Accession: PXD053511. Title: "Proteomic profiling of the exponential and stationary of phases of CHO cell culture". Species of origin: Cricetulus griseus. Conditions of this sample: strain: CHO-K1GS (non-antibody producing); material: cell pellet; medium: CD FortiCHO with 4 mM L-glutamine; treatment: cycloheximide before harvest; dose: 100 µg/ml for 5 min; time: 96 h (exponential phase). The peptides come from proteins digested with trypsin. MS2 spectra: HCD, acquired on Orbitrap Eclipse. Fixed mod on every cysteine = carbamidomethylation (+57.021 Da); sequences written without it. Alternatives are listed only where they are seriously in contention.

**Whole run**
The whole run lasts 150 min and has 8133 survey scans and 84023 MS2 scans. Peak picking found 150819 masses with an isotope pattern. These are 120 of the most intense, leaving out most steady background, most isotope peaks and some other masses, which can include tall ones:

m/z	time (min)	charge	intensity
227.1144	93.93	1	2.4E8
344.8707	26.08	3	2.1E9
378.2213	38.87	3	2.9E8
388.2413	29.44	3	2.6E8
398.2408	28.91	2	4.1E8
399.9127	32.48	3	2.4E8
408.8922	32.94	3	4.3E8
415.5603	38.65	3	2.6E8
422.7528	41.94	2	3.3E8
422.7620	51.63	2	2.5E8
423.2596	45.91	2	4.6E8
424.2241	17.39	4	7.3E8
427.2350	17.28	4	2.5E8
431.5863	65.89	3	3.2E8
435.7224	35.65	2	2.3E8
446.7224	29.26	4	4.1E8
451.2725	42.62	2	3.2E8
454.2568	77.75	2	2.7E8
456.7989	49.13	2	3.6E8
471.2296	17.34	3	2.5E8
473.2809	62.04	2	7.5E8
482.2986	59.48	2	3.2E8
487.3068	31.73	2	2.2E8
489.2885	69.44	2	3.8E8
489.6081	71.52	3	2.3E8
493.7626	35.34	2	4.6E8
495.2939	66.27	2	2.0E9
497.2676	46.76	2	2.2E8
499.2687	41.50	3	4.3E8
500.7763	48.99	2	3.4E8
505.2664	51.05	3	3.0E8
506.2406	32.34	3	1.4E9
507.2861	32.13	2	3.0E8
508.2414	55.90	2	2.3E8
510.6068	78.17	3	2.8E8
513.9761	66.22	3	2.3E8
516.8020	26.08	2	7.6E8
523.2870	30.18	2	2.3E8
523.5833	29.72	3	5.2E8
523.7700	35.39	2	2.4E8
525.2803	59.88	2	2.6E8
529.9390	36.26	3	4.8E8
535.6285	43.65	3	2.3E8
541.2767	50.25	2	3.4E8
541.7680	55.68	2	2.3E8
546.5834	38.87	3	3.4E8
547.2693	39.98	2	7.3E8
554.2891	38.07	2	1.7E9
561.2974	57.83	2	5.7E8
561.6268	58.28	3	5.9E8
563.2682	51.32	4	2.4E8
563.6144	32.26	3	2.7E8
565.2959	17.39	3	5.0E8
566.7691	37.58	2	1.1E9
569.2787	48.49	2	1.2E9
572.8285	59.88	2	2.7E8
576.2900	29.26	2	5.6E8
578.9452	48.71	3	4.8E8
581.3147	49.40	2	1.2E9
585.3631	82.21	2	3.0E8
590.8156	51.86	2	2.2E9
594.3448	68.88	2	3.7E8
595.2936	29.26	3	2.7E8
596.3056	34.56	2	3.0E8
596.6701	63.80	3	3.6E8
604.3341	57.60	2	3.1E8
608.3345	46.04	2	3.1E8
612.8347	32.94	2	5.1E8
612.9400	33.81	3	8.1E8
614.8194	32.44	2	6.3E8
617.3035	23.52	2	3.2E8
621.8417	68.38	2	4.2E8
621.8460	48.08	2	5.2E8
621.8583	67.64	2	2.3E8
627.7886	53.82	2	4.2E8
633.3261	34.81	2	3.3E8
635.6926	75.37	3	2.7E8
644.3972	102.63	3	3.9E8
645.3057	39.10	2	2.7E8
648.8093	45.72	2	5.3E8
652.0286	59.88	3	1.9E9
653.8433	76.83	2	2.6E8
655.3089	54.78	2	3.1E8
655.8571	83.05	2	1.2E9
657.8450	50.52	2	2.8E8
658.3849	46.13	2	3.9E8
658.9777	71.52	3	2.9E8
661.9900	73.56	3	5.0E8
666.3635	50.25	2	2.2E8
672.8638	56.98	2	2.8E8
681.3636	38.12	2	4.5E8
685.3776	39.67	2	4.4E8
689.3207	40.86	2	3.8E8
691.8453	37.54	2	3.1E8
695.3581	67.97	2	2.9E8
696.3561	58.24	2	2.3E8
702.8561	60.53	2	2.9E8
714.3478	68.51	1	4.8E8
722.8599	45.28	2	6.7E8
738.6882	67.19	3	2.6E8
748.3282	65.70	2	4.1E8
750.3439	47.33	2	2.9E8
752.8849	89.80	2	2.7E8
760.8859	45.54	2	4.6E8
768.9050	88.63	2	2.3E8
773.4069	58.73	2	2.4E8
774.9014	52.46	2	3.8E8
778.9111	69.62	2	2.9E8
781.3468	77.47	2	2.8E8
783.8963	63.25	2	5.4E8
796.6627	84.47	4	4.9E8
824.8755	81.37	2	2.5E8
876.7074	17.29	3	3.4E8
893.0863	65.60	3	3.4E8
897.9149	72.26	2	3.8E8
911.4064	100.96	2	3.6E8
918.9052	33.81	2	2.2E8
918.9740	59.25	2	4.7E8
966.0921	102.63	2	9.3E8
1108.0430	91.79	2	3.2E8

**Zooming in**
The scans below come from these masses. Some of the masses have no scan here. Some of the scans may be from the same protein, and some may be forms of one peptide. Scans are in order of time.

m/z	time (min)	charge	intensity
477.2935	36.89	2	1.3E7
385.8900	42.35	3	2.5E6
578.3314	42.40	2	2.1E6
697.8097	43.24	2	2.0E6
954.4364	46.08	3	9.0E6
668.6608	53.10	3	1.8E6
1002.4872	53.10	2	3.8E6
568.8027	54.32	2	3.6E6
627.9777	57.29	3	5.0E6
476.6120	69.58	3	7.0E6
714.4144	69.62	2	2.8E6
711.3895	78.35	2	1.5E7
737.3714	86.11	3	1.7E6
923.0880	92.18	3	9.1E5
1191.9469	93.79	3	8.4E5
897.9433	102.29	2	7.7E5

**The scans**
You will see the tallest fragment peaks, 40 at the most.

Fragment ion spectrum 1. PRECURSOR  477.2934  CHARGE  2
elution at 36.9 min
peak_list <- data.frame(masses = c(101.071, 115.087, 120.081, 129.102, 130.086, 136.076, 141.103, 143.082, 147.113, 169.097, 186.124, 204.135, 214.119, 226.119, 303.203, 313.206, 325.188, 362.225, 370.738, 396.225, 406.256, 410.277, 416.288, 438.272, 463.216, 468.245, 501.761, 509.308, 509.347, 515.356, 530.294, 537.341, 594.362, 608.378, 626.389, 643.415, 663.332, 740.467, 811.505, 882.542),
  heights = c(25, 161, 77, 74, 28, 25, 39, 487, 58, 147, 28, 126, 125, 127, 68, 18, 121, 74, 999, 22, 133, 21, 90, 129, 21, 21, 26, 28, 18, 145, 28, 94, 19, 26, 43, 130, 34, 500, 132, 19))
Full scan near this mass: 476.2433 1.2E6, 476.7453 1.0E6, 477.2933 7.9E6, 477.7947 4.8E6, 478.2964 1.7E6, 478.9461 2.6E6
Marked peaks: {"147.113": "y1 +K", "204.135": "y2 +G", "303.203": "y3 +V", "416.288": "y4 +L", "515.356": "y5 +V", "643.415": "y6 +Q", "740.467": "y7 +P", "370.738": "y7^2+", "811.505": "y8 +A", "406.256": "y8^2+", "882.542": "y9 +A", "143.082": "b2 +AA", "214.119": "b3 +A", "129.102": "y1-18", "130.086": "y1-17", "626.389": "y6-17", "362.225": "y7-17^2+", "115.087": "a2", "186.124": "a3", "141.103": "int AP-28", "169.097": "int AP", "226.119": "int PQ", "325.188": "int PQV", "396.225": "int APQV", "438.272": "int PQVL", "537.341": "int PQVLV", "594.362": "int PQVLVG", "101.071": "immonium Q"}
ID: AAAPQVLVGK
P(correct): 99%
Other contenders: none
From: NADH dehydrogenase [ubiquinone] flavoprotein 3, mitochondrial (Ndufv3, G3HLE5)

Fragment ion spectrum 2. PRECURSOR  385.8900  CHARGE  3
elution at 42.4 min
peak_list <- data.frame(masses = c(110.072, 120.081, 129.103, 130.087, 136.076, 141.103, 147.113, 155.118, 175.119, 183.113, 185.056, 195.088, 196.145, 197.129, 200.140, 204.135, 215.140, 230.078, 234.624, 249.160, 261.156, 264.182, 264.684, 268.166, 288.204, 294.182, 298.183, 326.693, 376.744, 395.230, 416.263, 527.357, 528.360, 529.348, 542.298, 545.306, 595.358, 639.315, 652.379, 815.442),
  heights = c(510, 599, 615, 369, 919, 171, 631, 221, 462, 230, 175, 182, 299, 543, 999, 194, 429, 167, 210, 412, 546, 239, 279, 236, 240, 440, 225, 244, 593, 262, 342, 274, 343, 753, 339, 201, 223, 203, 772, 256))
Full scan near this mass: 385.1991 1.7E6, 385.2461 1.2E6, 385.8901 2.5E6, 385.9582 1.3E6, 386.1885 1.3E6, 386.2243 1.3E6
Marked peaks: {"147.113": "y1 +K", "595.358": "y5", "298.183": "y5^2+", "652.379": "y6 +G", "326.693": "y6^2+", "815.442": "y7 +Y", "129.103": "y1-18", "130.087": "y1-17", "200.140": "a2", "268.166": "int GPL", "110.072": "immonium H", "136.076": "immonium Y"}
ID: NILYGPLHTK
P(correct): 90%
Other contenders: none
From: Alpha-aminoadipic semialdehyde dehydrogenase (Aldh7a1, A0A8C2QGC7)

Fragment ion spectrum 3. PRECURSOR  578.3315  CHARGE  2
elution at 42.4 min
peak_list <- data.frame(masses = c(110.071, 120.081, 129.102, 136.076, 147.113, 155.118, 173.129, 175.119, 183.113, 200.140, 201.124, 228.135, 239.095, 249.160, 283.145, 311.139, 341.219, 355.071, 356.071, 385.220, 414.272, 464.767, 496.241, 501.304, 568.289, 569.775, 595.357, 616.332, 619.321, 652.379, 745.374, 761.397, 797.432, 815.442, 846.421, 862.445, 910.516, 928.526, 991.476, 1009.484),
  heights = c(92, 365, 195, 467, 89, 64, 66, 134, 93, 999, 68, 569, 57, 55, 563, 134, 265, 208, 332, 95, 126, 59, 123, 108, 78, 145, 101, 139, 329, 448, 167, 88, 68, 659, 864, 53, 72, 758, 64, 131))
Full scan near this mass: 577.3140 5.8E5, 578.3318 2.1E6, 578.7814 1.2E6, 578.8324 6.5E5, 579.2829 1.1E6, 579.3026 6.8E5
Same neutral mass as scan 2, at another charge and at about the same time. The peaks in common include that scan's y1, y5, y6 and y7.
Marked peaks: {"147.113": "y1 +K", "385.220": "y3 +HT", "595.357": "y5 +PL", "652.379": "y6 +G", "815.442": "y7 +Y", "928.526": "y8 +L", "464.767": "y8^2+", "228.135": "b2 +NI", "341.219": "b3 +L", "129.102": "y1-18", "797.432": "y7-18", "910.516": "y8-18", "200.140": "a2", "110.071": "immonium H", "136.076": "immonium Y"}
ID: NILYGPLHTK
P(correct): 99%
Other contenders: none
From: Alpha-aminoadipic semialdehyde dehydrogenase (Aldh7a1, A0A8C2QGC7)
Further peaks fit a co-eluting peptide: FYTEDSPGLK (2+), giving b2 311.139, y4 414.272, y5 501.304, y6 616.332, y7 745.374, y8 846.421, y9 1009.484

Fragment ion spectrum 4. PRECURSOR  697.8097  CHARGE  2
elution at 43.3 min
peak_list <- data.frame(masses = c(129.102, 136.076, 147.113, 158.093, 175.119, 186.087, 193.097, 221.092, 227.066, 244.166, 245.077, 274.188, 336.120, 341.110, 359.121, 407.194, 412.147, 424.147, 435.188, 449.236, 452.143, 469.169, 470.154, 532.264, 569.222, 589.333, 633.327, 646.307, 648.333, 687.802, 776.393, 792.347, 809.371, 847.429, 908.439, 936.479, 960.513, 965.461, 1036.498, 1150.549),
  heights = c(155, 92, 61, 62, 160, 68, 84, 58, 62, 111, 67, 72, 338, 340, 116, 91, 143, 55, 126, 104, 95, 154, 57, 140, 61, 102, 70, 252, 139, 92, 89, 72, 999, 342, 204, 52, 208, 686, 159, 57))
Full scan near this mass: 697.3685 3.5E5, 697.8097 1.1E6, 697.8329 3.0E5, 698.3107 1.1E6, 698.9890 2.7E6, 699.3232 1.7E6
Marked peaks: {"175.119": "y1 +R", "532.264": "y4 +GNW", "646.307": "y5 +N", "809.371": "y6 +Y", "908.439": "y7 +V", "965.461": "y8 +G", "1036.498": "y9 +A", "1150.549": "y10 +N", "245.077": "b2 +ED", "359.121": "b3 +N", "158.093": "y1-17", "792.347": "y6-17", "227.066": "b2-18", "341.110": "b3-18", "412.147": "b4-18", "469.169": "b5-18", "470.154": "b5-17", "569.222": "b6-17", "186.087": "int NA", "136.076": "immonium Y"}
ID: EDNAGVYNGNWR
P(correct): 99%
Other contenders: none
From: Alpha-aminoadipic semialdehyde dehydrogenase (Aldh7a1, A0A8C2QGC7)
Further peaks fit a co-eluting peptide: GYDVIAQAQSGTGK (2+), giving y1 147.113, b2 221.092, b3 336.120, b4 435.188, y5 449.236, y7 648.333, y8 776.393, y9 847.429, y10 960.513

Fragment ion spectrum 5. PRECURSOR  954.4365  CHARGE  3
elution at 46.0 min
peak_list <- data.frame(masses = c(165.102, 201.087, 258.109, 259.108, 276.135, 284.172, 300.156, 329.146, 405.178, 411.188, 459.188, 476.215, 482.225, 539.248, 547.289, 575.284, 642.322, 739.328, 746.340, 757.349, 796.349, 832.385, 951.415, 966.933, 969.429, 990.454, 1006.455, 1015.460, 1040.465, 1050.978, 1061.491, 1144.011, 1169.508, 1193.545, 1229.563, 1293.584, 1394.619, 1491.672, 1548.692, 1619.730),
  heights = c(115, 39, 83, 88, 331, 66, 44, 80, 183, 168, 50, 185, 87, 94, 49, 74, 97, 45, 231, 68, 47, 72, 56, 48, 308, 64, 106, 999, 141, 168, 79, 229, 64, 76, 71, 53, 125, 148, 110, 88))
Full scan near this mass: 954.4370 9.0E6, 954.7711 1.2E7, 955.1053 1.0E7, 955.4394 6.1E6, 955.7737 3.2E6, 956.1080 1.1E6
Marked peaks: {"284.172": "y2 +HK", "642.322": "y5 +TQE", "757.349": "y6 +D", "969.429": "y8 +PD", "1040.465": "y9 +A", "1169.508": "y10 +E", "1394.619": "y12 +PQ", "1491.672": "y13 +P", "746.340": "y13^2+", "1548.692": "y14 +G", "1619.730": "y15 +A", "966.933": "y18^2+ +PTD", "1015.460": "y19^2+ +P", "1050.978": "y20^2+ +A", "1144.011": "y22^2+ +GE", "1193.545": "y23^2+ +V", "1293.584": "y25^2+ +EA", "276.135": "b2 +FQ", "405.178": "b3 +E", "476.215": "b4 +A", "575.284": "b5 +V", "832.385": "b8 +GEA", "951.415": "y8-18", "1006.455": "y19-18^2+", "259.108": "b2-17", "459.188": "b4-17", "547.289": "a5", "201.087": "int EA", "258.109": "int QE", "300.156": "int EAV", "329.146": "int QEA", "411.188": "int PPTD", "482.225": "int PPTDA", "539.248": "int PPTDAG"}
ID: FQEAVGEAPPTDAGPPQEAPDDTQEHK
P(correct): 99%
Other contenders: none
From: NADH dehydrogenase [ubiquinone] flavoprotein 3, mitochondrial (Ndufv3, G3HLE5)

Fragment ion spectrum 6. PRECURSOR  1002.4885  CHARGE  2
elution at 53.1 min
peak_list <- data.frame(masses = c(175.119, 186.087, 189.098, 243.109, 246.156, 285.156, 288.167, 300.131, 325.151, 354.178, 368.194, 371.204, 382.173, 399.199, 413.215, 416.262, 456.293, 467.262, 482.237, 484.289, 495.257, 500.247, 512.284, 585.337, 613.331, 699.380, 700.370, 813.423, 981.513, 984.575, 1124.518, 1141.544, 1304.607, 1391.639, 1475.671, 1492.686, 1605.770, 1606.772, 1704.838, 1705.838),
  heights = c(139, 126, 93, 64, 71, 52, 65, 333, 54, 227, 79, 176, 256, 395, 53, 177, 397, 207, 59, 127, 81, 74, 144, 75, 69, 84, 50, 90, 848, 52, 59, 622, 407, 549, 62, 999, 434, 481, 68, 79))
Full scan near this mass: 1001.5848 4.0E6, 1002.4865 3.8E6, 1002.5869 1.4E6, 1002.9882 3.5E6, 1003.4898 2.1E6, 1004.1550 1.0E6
Marked peaks: {"175.119": "y1 +R", "246.156": "y2 +A", "456.293": "y4 +PI", "585.337": "y5 +E", "699.380": "y6 +N", "813.423": "y7 +N", "981.513": "y9 +PA", "1141.544": "y10 +C", "1304.607": "y11 +Y", "1391.639": "y12 +S", "1492.686": "y13 +T", "1605.770": "y14 +I", "1704.838": "y15 +V", "300.131": "b4", "399.199": "b5 +V", "512.284": "b6 +I", "613.331": "b7 +T", "700.370": "b8 +S", "1124.518": "y10-17", "1475.671": "y13-17", "382.173": "b5-17", "495.257": "b6-17", "371.204": "a5", "484.289": "a6", "186.087": "int GQ", "243.109": "int GGQ", "285.156": "int GQV", "1606.772": "y14 iso1", "1705.838": "y15 iso1"}
ID: GGGQVITSYCPANNEPIAR
P(correct): 99%
Other contenders: none
From: Alpha-aminoadipic semialdehyde dehydrogenase (Aldh7a1, A0A8C2QGC7)

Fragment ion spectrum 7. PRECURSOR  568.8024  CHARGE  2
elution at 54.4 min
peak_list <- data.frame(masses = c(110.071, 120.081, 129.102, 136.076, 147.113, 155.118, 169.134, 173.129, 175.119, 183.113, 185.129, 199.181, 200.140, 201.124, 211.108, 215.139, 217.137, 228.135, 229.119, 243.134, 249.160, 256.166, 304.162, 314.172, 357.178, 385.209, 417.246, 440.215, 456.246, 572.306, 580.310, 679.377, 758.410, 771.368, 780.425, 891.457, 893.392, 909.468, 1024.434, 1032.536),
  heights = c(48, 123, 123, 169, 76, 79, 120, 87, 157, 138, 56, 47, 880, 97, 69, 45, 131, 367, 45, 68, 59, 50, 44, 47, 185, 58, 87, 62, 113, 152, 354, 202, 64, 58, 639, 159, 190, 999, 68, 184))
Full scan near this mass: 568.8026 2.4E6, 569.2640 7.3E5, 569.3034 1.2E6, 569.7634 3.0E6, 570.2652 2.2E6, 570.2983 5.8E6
Marked peaks: {"175.119": "y1 +R", "304.162": "y2 +E", "417.246": "y3 +L", "580.310": "y4 +Y", "679.377": "y5 +V", "780.425": "y6 +T", "909.468": "y7 +E", "228.135": "b2 +NL", "357.178": "b3 +E", "891.457": "y7-18", "211.108": "b2-17", "440.215": "b4-18", "200.140": "a2", "173.129": "int TV-28", "183.113": "int TV-18", "201.124": "int TV", "215.139": "int LE-28", "243.134": "int LE", "136.076": "immonium Y"}
ID: NLETVYLER
P(correct): 99%
Other contenders: none
From: Protein phosphatase 1 regulatory subunit 7 (Ppp1r7, A0A8C2LDW2)

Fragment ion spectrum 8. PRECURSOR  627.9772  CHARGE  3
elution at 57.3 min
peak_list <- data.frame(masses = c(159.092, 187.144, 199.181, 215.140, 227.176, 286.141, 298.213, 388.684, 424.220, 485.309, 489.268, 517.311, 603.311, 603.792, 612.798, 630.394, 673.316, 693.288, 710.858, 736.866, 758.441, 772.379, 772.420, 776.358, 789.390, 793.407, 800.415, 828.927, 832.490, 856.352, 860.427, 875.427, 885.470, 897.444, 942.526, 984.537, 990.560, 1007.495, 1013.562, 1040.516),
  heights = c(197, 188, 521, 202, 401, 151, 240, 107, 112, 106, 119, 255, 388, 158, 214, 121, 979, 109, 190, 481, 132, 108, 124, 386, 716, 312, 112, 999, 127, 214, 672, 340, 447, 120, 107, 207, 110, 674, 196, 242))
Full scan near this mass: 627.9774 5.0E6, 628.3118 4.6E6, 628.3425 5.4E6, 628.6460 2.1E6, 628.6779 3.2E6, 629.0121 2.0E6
Marked peaks: {"489.268": "y4", "603.311": "y5 +N", "789.390": "y6 +W", "860.427": "y7 +A", "1007.495": "y8 +F", "776.358": "b6", "388.684": "b6^2+", "875.427": "b7 +V", "159.092": "immonium W"}
ID: FKNEQEVFAWNNEVK
P(correct): 90%
Other contenders: none
From: Alpha-aminoadipic semialdehyde dehydrogenase (Aldh7a1, A0A8C2QGC7)

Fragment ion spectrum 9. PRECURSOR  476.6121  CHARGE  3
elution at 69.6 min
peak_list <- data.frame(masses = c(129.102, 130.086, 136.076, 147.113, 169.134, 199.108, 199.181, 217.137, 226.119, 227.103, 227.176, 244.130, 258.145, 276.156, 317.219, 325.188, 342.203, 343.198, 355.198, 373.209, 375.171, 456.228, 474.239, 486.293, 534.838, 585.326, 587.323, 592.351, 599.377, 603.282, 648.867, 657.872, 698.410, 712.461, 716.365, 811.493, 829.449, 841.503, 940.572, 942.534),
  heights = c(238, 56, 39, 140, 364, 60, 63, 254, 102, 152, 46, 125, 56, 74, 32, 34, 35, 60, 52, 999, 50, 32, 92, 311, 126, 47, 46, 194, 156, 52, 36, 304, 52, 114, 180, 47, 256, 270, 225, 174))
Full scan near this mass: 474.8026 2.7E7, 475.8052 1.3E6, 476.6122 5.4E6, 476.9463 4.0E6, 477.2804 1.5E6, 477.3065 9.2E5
Marked peaks: {"147.113": "y1 +K", "276.156": "y2 +E", "373.209": "y3 +P", "486.293": "y4 +L", "599.377": "y5 +L", "712.461": "y6 +L", "841.503": "y7 +E", "940.572": "y8 +V", "534.838": "y9^2+ +K", "592.351": "y10^2+ +D", "657.872": "y11^2+ +M", "587.323": "b5", "716.365": "b6 +E", "829.449": "b7 +L", "942.534": "b8 +L", "129.102": "y1-18", "130.086": "y1-17", "258.145": "y2-18", "355.198": "y3-18", "648.867": "y11-18^2+", "217.137": "a2", "199.108": "int PE-28", "199.181": "int LL-28", "227.103": "int PE", "227.176": "int LL", "244.130": "int DK", "342.203": "int VEL", "343.198": "int DKV", "375.171": "int MDK", "474.239": "int MDKV"}
ID: LMDKVELLLPEK
P(correct): 99%
Other contenders: none
From: Mitochondrial pyruvate carrier (Mpc2, A0A9J7JRV3)

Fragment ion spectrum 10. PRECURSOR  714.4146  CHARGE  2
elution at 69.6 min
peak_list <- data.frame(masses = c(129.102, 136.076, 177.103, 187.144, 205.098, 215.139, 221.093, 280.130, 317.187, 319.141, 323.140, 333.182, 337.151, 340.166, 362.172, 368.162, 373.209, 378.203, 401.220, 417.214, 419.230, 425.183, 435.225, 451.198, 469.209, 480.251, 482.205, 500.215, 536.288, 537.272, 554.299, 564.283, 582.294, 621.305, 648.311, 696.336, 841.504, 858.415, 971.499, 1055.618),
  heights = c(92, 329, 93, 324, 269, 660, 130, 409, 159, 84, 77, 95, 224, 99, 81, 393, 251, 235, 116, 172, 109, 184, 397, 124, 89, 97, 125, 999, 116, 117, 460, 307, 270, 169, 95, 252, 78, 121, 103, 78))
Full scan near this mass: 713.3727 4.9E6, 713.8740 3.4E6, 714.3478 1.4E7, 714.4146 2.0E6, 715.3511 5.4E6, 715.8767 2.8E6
Marked peaks: {"373.209": "y3 +PEK", "841.504": "y7", "1055.618": "b9", "129.102": "y1-18"}
ID: LMDKVELLLPEK
P(correct): 60%
Other contenders: anything else (40%)
From: Mitochondrial pyruvate carrier (Mpc2, A0A9J7JRV3), if the peptide is right

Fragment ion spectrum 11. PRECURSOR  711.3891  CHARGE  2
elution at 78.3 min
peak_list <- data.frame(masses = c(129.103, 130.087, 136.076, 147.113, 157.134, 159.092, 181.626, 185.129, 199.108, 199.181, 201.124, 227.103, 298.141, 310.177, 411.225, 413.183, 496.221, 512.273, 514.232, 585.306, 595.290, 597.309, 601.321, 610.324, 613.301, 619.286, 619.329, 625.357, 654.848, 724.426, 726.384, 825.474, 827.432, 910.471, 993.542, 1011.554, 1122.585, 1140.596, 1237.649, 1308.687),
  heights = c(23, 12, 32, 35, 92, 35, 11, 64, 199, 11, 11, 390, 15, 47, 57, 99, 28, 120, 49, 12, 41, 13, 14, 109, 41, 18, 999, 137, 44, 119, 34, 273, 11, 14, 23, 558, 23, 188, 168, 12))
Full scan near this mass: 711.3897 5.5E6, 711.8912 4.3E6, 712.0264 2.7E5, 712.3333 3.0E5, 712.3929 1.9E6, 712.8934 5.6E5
Marked peaks: {"147.113": "y1 +K", "310.177": "y2 +Y", "512.273": "y4 +TT", "625.357": "y5 +I", "724.426": "y6 +V", "825.474": "y7 +T", "1140.596": "y9 +EW", "1237.649": "y10 +P", "619.329": "y10^2+", "1308.687": "y11 +A", "654.848": "y11^2+", "185.129": "b2 +LA", "411.225": "b4 +PE", "597.309": "b5 +W", "1011.554": "b9", "129.103": "y1-18", "130.087": "y1-17", "1122.585": "y9-18", "610.324": "y10-18^2+", "993.542": "b9-18", "157.134": "a2", "199.108": "int PE-28", "201.124": "int TV", "227.103": "int PE", "298.141": "int APE", "413.183": "int PEW", "514.232": "int PEWT", "613.301": "int PEWTV", "726.384": "int PEWTVI", "136.076": "immonium Y", "159.092": "immonium W"}
ID: LAPEWTVITTYK
P(correct): 99%
Other contenders: none
From: NADH dehydrogenase [ubiquinone] flavoprotein 3, mitochondrial (Ndufv3, G3HLE5)

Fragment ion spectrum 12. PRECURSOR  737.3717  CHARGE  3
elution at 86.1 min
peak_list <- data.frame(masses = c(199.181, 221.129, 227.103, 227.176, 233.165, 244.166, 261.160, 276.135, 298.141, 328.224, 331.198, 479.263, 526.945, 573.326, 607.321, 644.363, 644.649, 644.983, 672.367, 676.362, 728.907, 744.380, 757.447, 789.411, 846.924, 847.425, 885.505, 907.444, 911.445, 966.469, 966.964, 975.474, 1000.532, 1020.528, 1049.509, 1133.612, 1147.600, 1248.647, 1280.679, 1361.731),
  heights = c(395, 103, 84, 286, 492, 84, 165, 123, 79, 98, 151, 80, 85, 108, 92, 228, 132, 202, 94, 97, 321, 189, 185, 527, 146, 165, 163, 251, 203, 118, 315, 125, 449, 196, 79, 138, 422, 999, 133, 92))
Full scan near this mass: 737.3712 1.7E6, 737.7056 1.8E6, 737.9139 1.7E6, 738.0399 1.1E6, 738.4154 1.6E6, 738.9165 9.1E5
Marked peaks: {"479.263": "y4", "607.321": "y5 +Q", "744.380": "y6 +H", "907.444": "y7 +Y", "1020.528": "y8 +L", "1133.612": "y9 +L", "1280.679": "y10 +F", "676.362": "y11^2+ +A", "789.411": "y13^2+ +PE", "846.924": "y14^2+ +D", "911.445": "y15^2+ +E", "975.474": "y16^2+ +Q", "261.160": "b2 +LF", "966.469": "y16-18^2+", "966.964": "y16-17^2+", "233.165": "a2", "298.141": "int PEA", "847.425": "y14^2+ iso1"}
ID: LFQEDPEAFLLYHQGFQK
P(correct): 99%
Other contenders: none
From: Ribosomal RNA-processing protein 8 (H671_3g9024, A0A061IB93)
Further peaks fit a co-eluting peptide: ILTFDQLALESPK (2+), giving b2 227.176, y2 244.166, b3 328.224, y3 331.198, y5 573.326, y6 644.363, y7 757.447, y8 885.505, y9 1000.532, y10 1147.600, y11 1248.647, y12 1361.731

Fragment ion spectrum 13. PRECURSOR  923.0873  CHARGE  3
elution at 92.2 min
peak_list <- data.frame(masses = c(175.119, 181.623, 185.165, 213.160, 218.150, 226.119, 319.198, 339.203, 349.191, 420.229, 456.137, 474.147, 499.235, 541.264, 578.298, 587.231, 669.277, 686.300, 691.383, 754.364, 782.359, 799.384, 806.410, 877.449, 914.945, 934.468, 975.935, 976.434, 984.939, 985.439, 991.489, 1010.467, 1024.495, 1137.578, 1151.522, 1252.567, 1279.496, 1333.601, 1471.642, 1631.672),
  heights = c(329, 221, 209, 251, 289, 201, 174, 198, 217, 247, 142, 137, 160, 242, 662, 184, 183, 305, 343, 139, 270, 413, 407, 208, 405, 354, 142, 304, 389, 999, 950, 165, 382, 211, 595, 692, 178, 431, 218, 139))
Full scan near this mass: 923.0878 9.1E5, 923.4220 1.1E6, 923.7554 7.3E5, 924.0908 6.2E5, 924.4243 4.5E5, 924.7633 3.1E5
Marked peaks: {"218.150": "y2 +AK", "349.191": "y3 +M", "420.229": "y4 +A", "578.298": "y6 +GT", "691.383": "y7 +I", "806.410": "y8 +D", "877.449": "y9 +A", "934.468": "y10 +G", "991.489": "y11 +G", "1151.522": "y12 +C", "1252.567": "y13 +T", "984.939": "y20^2+", "213.160": "b2 +VL", "686.300": "b6", "799.384": "b7 +L", "1024.495": "b10 +PGA", "1137.578": "b11 +I", "975.935": "y20-18^2+", "669.277": "b6-17", "782.359": "b7-17", "185.165": "a2", "226.119": "int PGA", "339.203": "int LPGA", "474.147": "int EDND", "499.235": "int PGAIC", "976.434": "y20-18^2+ iso1"}
ID: VLEDNDLPGAICSMTCGGADIGTAMAK
P(correct): 99%
Other contenders: none
From: Alpha-aminoadipic semialdehyde dehydrogenase (Aldh7a1, A0A8C2QGC7)

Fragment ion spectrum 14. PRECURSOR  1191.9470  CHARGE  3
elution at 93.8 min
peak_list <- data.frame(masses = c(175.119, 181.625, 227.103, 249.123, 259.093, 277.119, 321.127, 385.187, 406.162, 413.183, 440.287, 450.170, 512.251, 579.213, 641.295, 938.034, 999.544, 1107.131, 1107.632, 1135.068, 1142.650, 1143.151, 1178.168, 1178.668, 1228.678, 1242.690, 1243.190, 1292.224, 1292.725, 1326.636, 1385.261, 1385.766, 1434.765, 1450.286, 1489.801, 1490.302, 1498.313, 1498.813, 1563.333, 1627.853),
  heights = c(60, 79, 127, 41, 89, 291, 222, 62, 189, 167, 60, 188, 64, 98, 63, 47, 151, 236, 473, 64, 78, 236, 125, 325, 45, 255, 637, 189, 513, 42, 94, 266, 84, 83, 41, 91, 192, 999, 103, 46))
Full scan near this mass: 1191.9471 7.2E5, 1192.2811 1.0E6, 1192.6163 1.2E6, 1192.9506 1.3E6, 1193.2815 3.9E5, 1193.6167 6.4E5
Marked peaks: {"440.287": "y4", "1178.668": "y11", "938.034": "y18^2+", "1107.131": "y22^2+", "1142.650": "y23^2+ +A", "1178.168": "y24^2+ +A", "1242.690": "y25^2+ +E", "1292.224": "y26^2+ +V", "1385.261": "y27^2+ +W", "1498.313": "y29^2+ +PE", "321.127": "b2 +(ac)-MF", "450.170": "b3 +E", "579.213": "b4 +E", "1434.765": "y14-17", "1489.801": "y29-17^2+", "406.162": "int FEE", "413.183": "int PEW", "512.251": "int PEWV", "641.295": "int PEWVE", "1107.632": "y22^2+ iso1", "1243.190": "y25^2+ iso1", "1292.725": "y26^2+ iso1", "1385.766": "y27^2+ iso1", "1490.302": "y29-17^2+ iso1"}
ID: (ac)-MFEEPEWVEAAPAAVGLRPATTQNRPATAPPVK
P(correct): 90%
Other contenders: none
From: Ribosomal RNA-processing protein 8 (H671_3g9024, A0A061IB93)

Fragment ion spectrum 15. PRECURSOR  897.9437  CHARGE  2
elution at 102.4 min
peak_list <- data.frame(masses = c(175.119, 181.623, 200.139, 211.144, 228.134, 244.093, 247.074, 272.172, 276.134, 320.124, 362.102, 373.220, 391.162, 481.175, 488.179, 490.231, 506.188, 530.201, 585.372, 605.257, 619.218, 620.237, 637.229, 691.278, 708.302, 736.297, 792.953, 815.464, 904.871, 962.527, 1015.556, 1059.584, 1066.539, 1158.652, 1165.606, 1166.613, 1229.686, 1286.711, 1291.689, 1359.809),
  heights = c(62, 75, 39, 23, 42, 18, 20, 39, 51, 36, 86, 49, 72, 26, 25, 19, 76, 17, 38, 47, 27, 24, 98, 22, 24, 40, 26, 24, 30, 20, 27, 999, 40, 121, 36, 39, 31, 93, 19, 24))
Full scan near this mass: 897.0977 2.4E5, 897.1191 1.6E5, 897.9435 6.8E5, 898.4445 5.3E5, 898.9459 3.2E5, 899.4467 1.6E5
Marked peaks: {"175.119": "y1 +R", "272.172": "y2 +P", "373.220": "y3 +T", "585.372": "y5 +LV", "815.464": "y7 +TE", "962.527": "y8 +F", "1059.584": "y9 +P", "1158.652": "y10 +V", "1229.686": "y11 +A", "1286.711": "y12 +G", "247.074": "b2 +MD", "362.102": "b3 +D", "637.229": "b6 +FGA", "736.297": "b7 +V", "619.218": "b6-18", "708.302": "a7", "228.134": "int GAV", "276.134": "int FGA", "320.124": "int DFG", "391.162": "int DFGA"}
ID: MDDFGAVPFTELVTPR
P(correct): 99%
Other contenders: none
From: non-specific serine/threonine protein kinase (A0A8C2LR56)

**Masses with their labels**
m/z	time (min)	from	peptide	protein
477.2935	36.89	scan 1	AAAPQVLVGK	Ndufv3
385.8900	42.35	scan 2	NILYGPLHTK	Aldh7a1
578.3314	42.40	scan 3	NILYGPLHTK	Aldh7a1
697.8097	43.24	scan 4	EDNAGVYNGNWR	Aldh7a1
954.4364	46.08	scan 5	FQEAVGEAPPTDAGPPQEAPDDTQEHK	Ndufv3
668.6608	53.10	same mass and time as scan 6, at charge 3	GGGQVITSYCPANNEPIAR	Aldh7a1
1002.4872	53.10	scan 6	GGGQVITSYCPANNEPIAR	Aldh7a1
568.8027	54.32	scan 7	NLETVYLER	Ppp1r7
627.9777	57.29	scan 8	FKNEQEVFAWNNEVK	Aldh7a1
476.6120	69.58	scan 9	LMDKVELLLPEK	Mpc2
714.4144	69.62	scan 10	LMDKVELLLPEK (uncertain)	Mpc2, if the peptide is right
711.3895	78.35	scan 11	LAPEWTVITTYK	Ndufv3
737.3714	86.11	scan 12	LFQEDPEAFLLYHQGFQK	Ribosomal RNA-processing protein 8 (A0A061IB93)
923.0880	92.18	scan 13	VLEDNDLPGAICSMTCGGADIGTAMAK	Aldh7a1
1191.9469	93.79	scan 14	(ac)-MFEEPEWVEAAPAAVGLRPATTQNRPATAPPVK	Ribosomal RNA-processing protein 8 (A0A061IB93)
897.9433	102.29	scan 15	MDDFGAVPFTELVTPR	non-specific serine/threonine protein kinase (A0A8C2LR56)

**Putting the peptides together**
- Scans 1, 5 and 11: 3 peptides of NADH dehydrogenase [ubiquinone] flavoprotein 3, mitochondrial (Ndufv3, G3HLE5). These scans cover residues 338-347 and 398-436 of its 472 residues.
- Scans 2, 3, 4, 6, 8 and 13: 5 peptides of Alpha-aminoadipic semialdehyde dehydrogenase (Aldh7a1, A0A8C2QGC7). These scans cover residues 49-79, 237-263, 366-375 and 438-452 of its 539 residues.
- Scans 12 and 14: 2 peptides of Ribosomal RNA-processing protein 8 (H671_3g9024, A0A061IB93). These scans cover residues 1-33 and 267-284 of its 479 residues.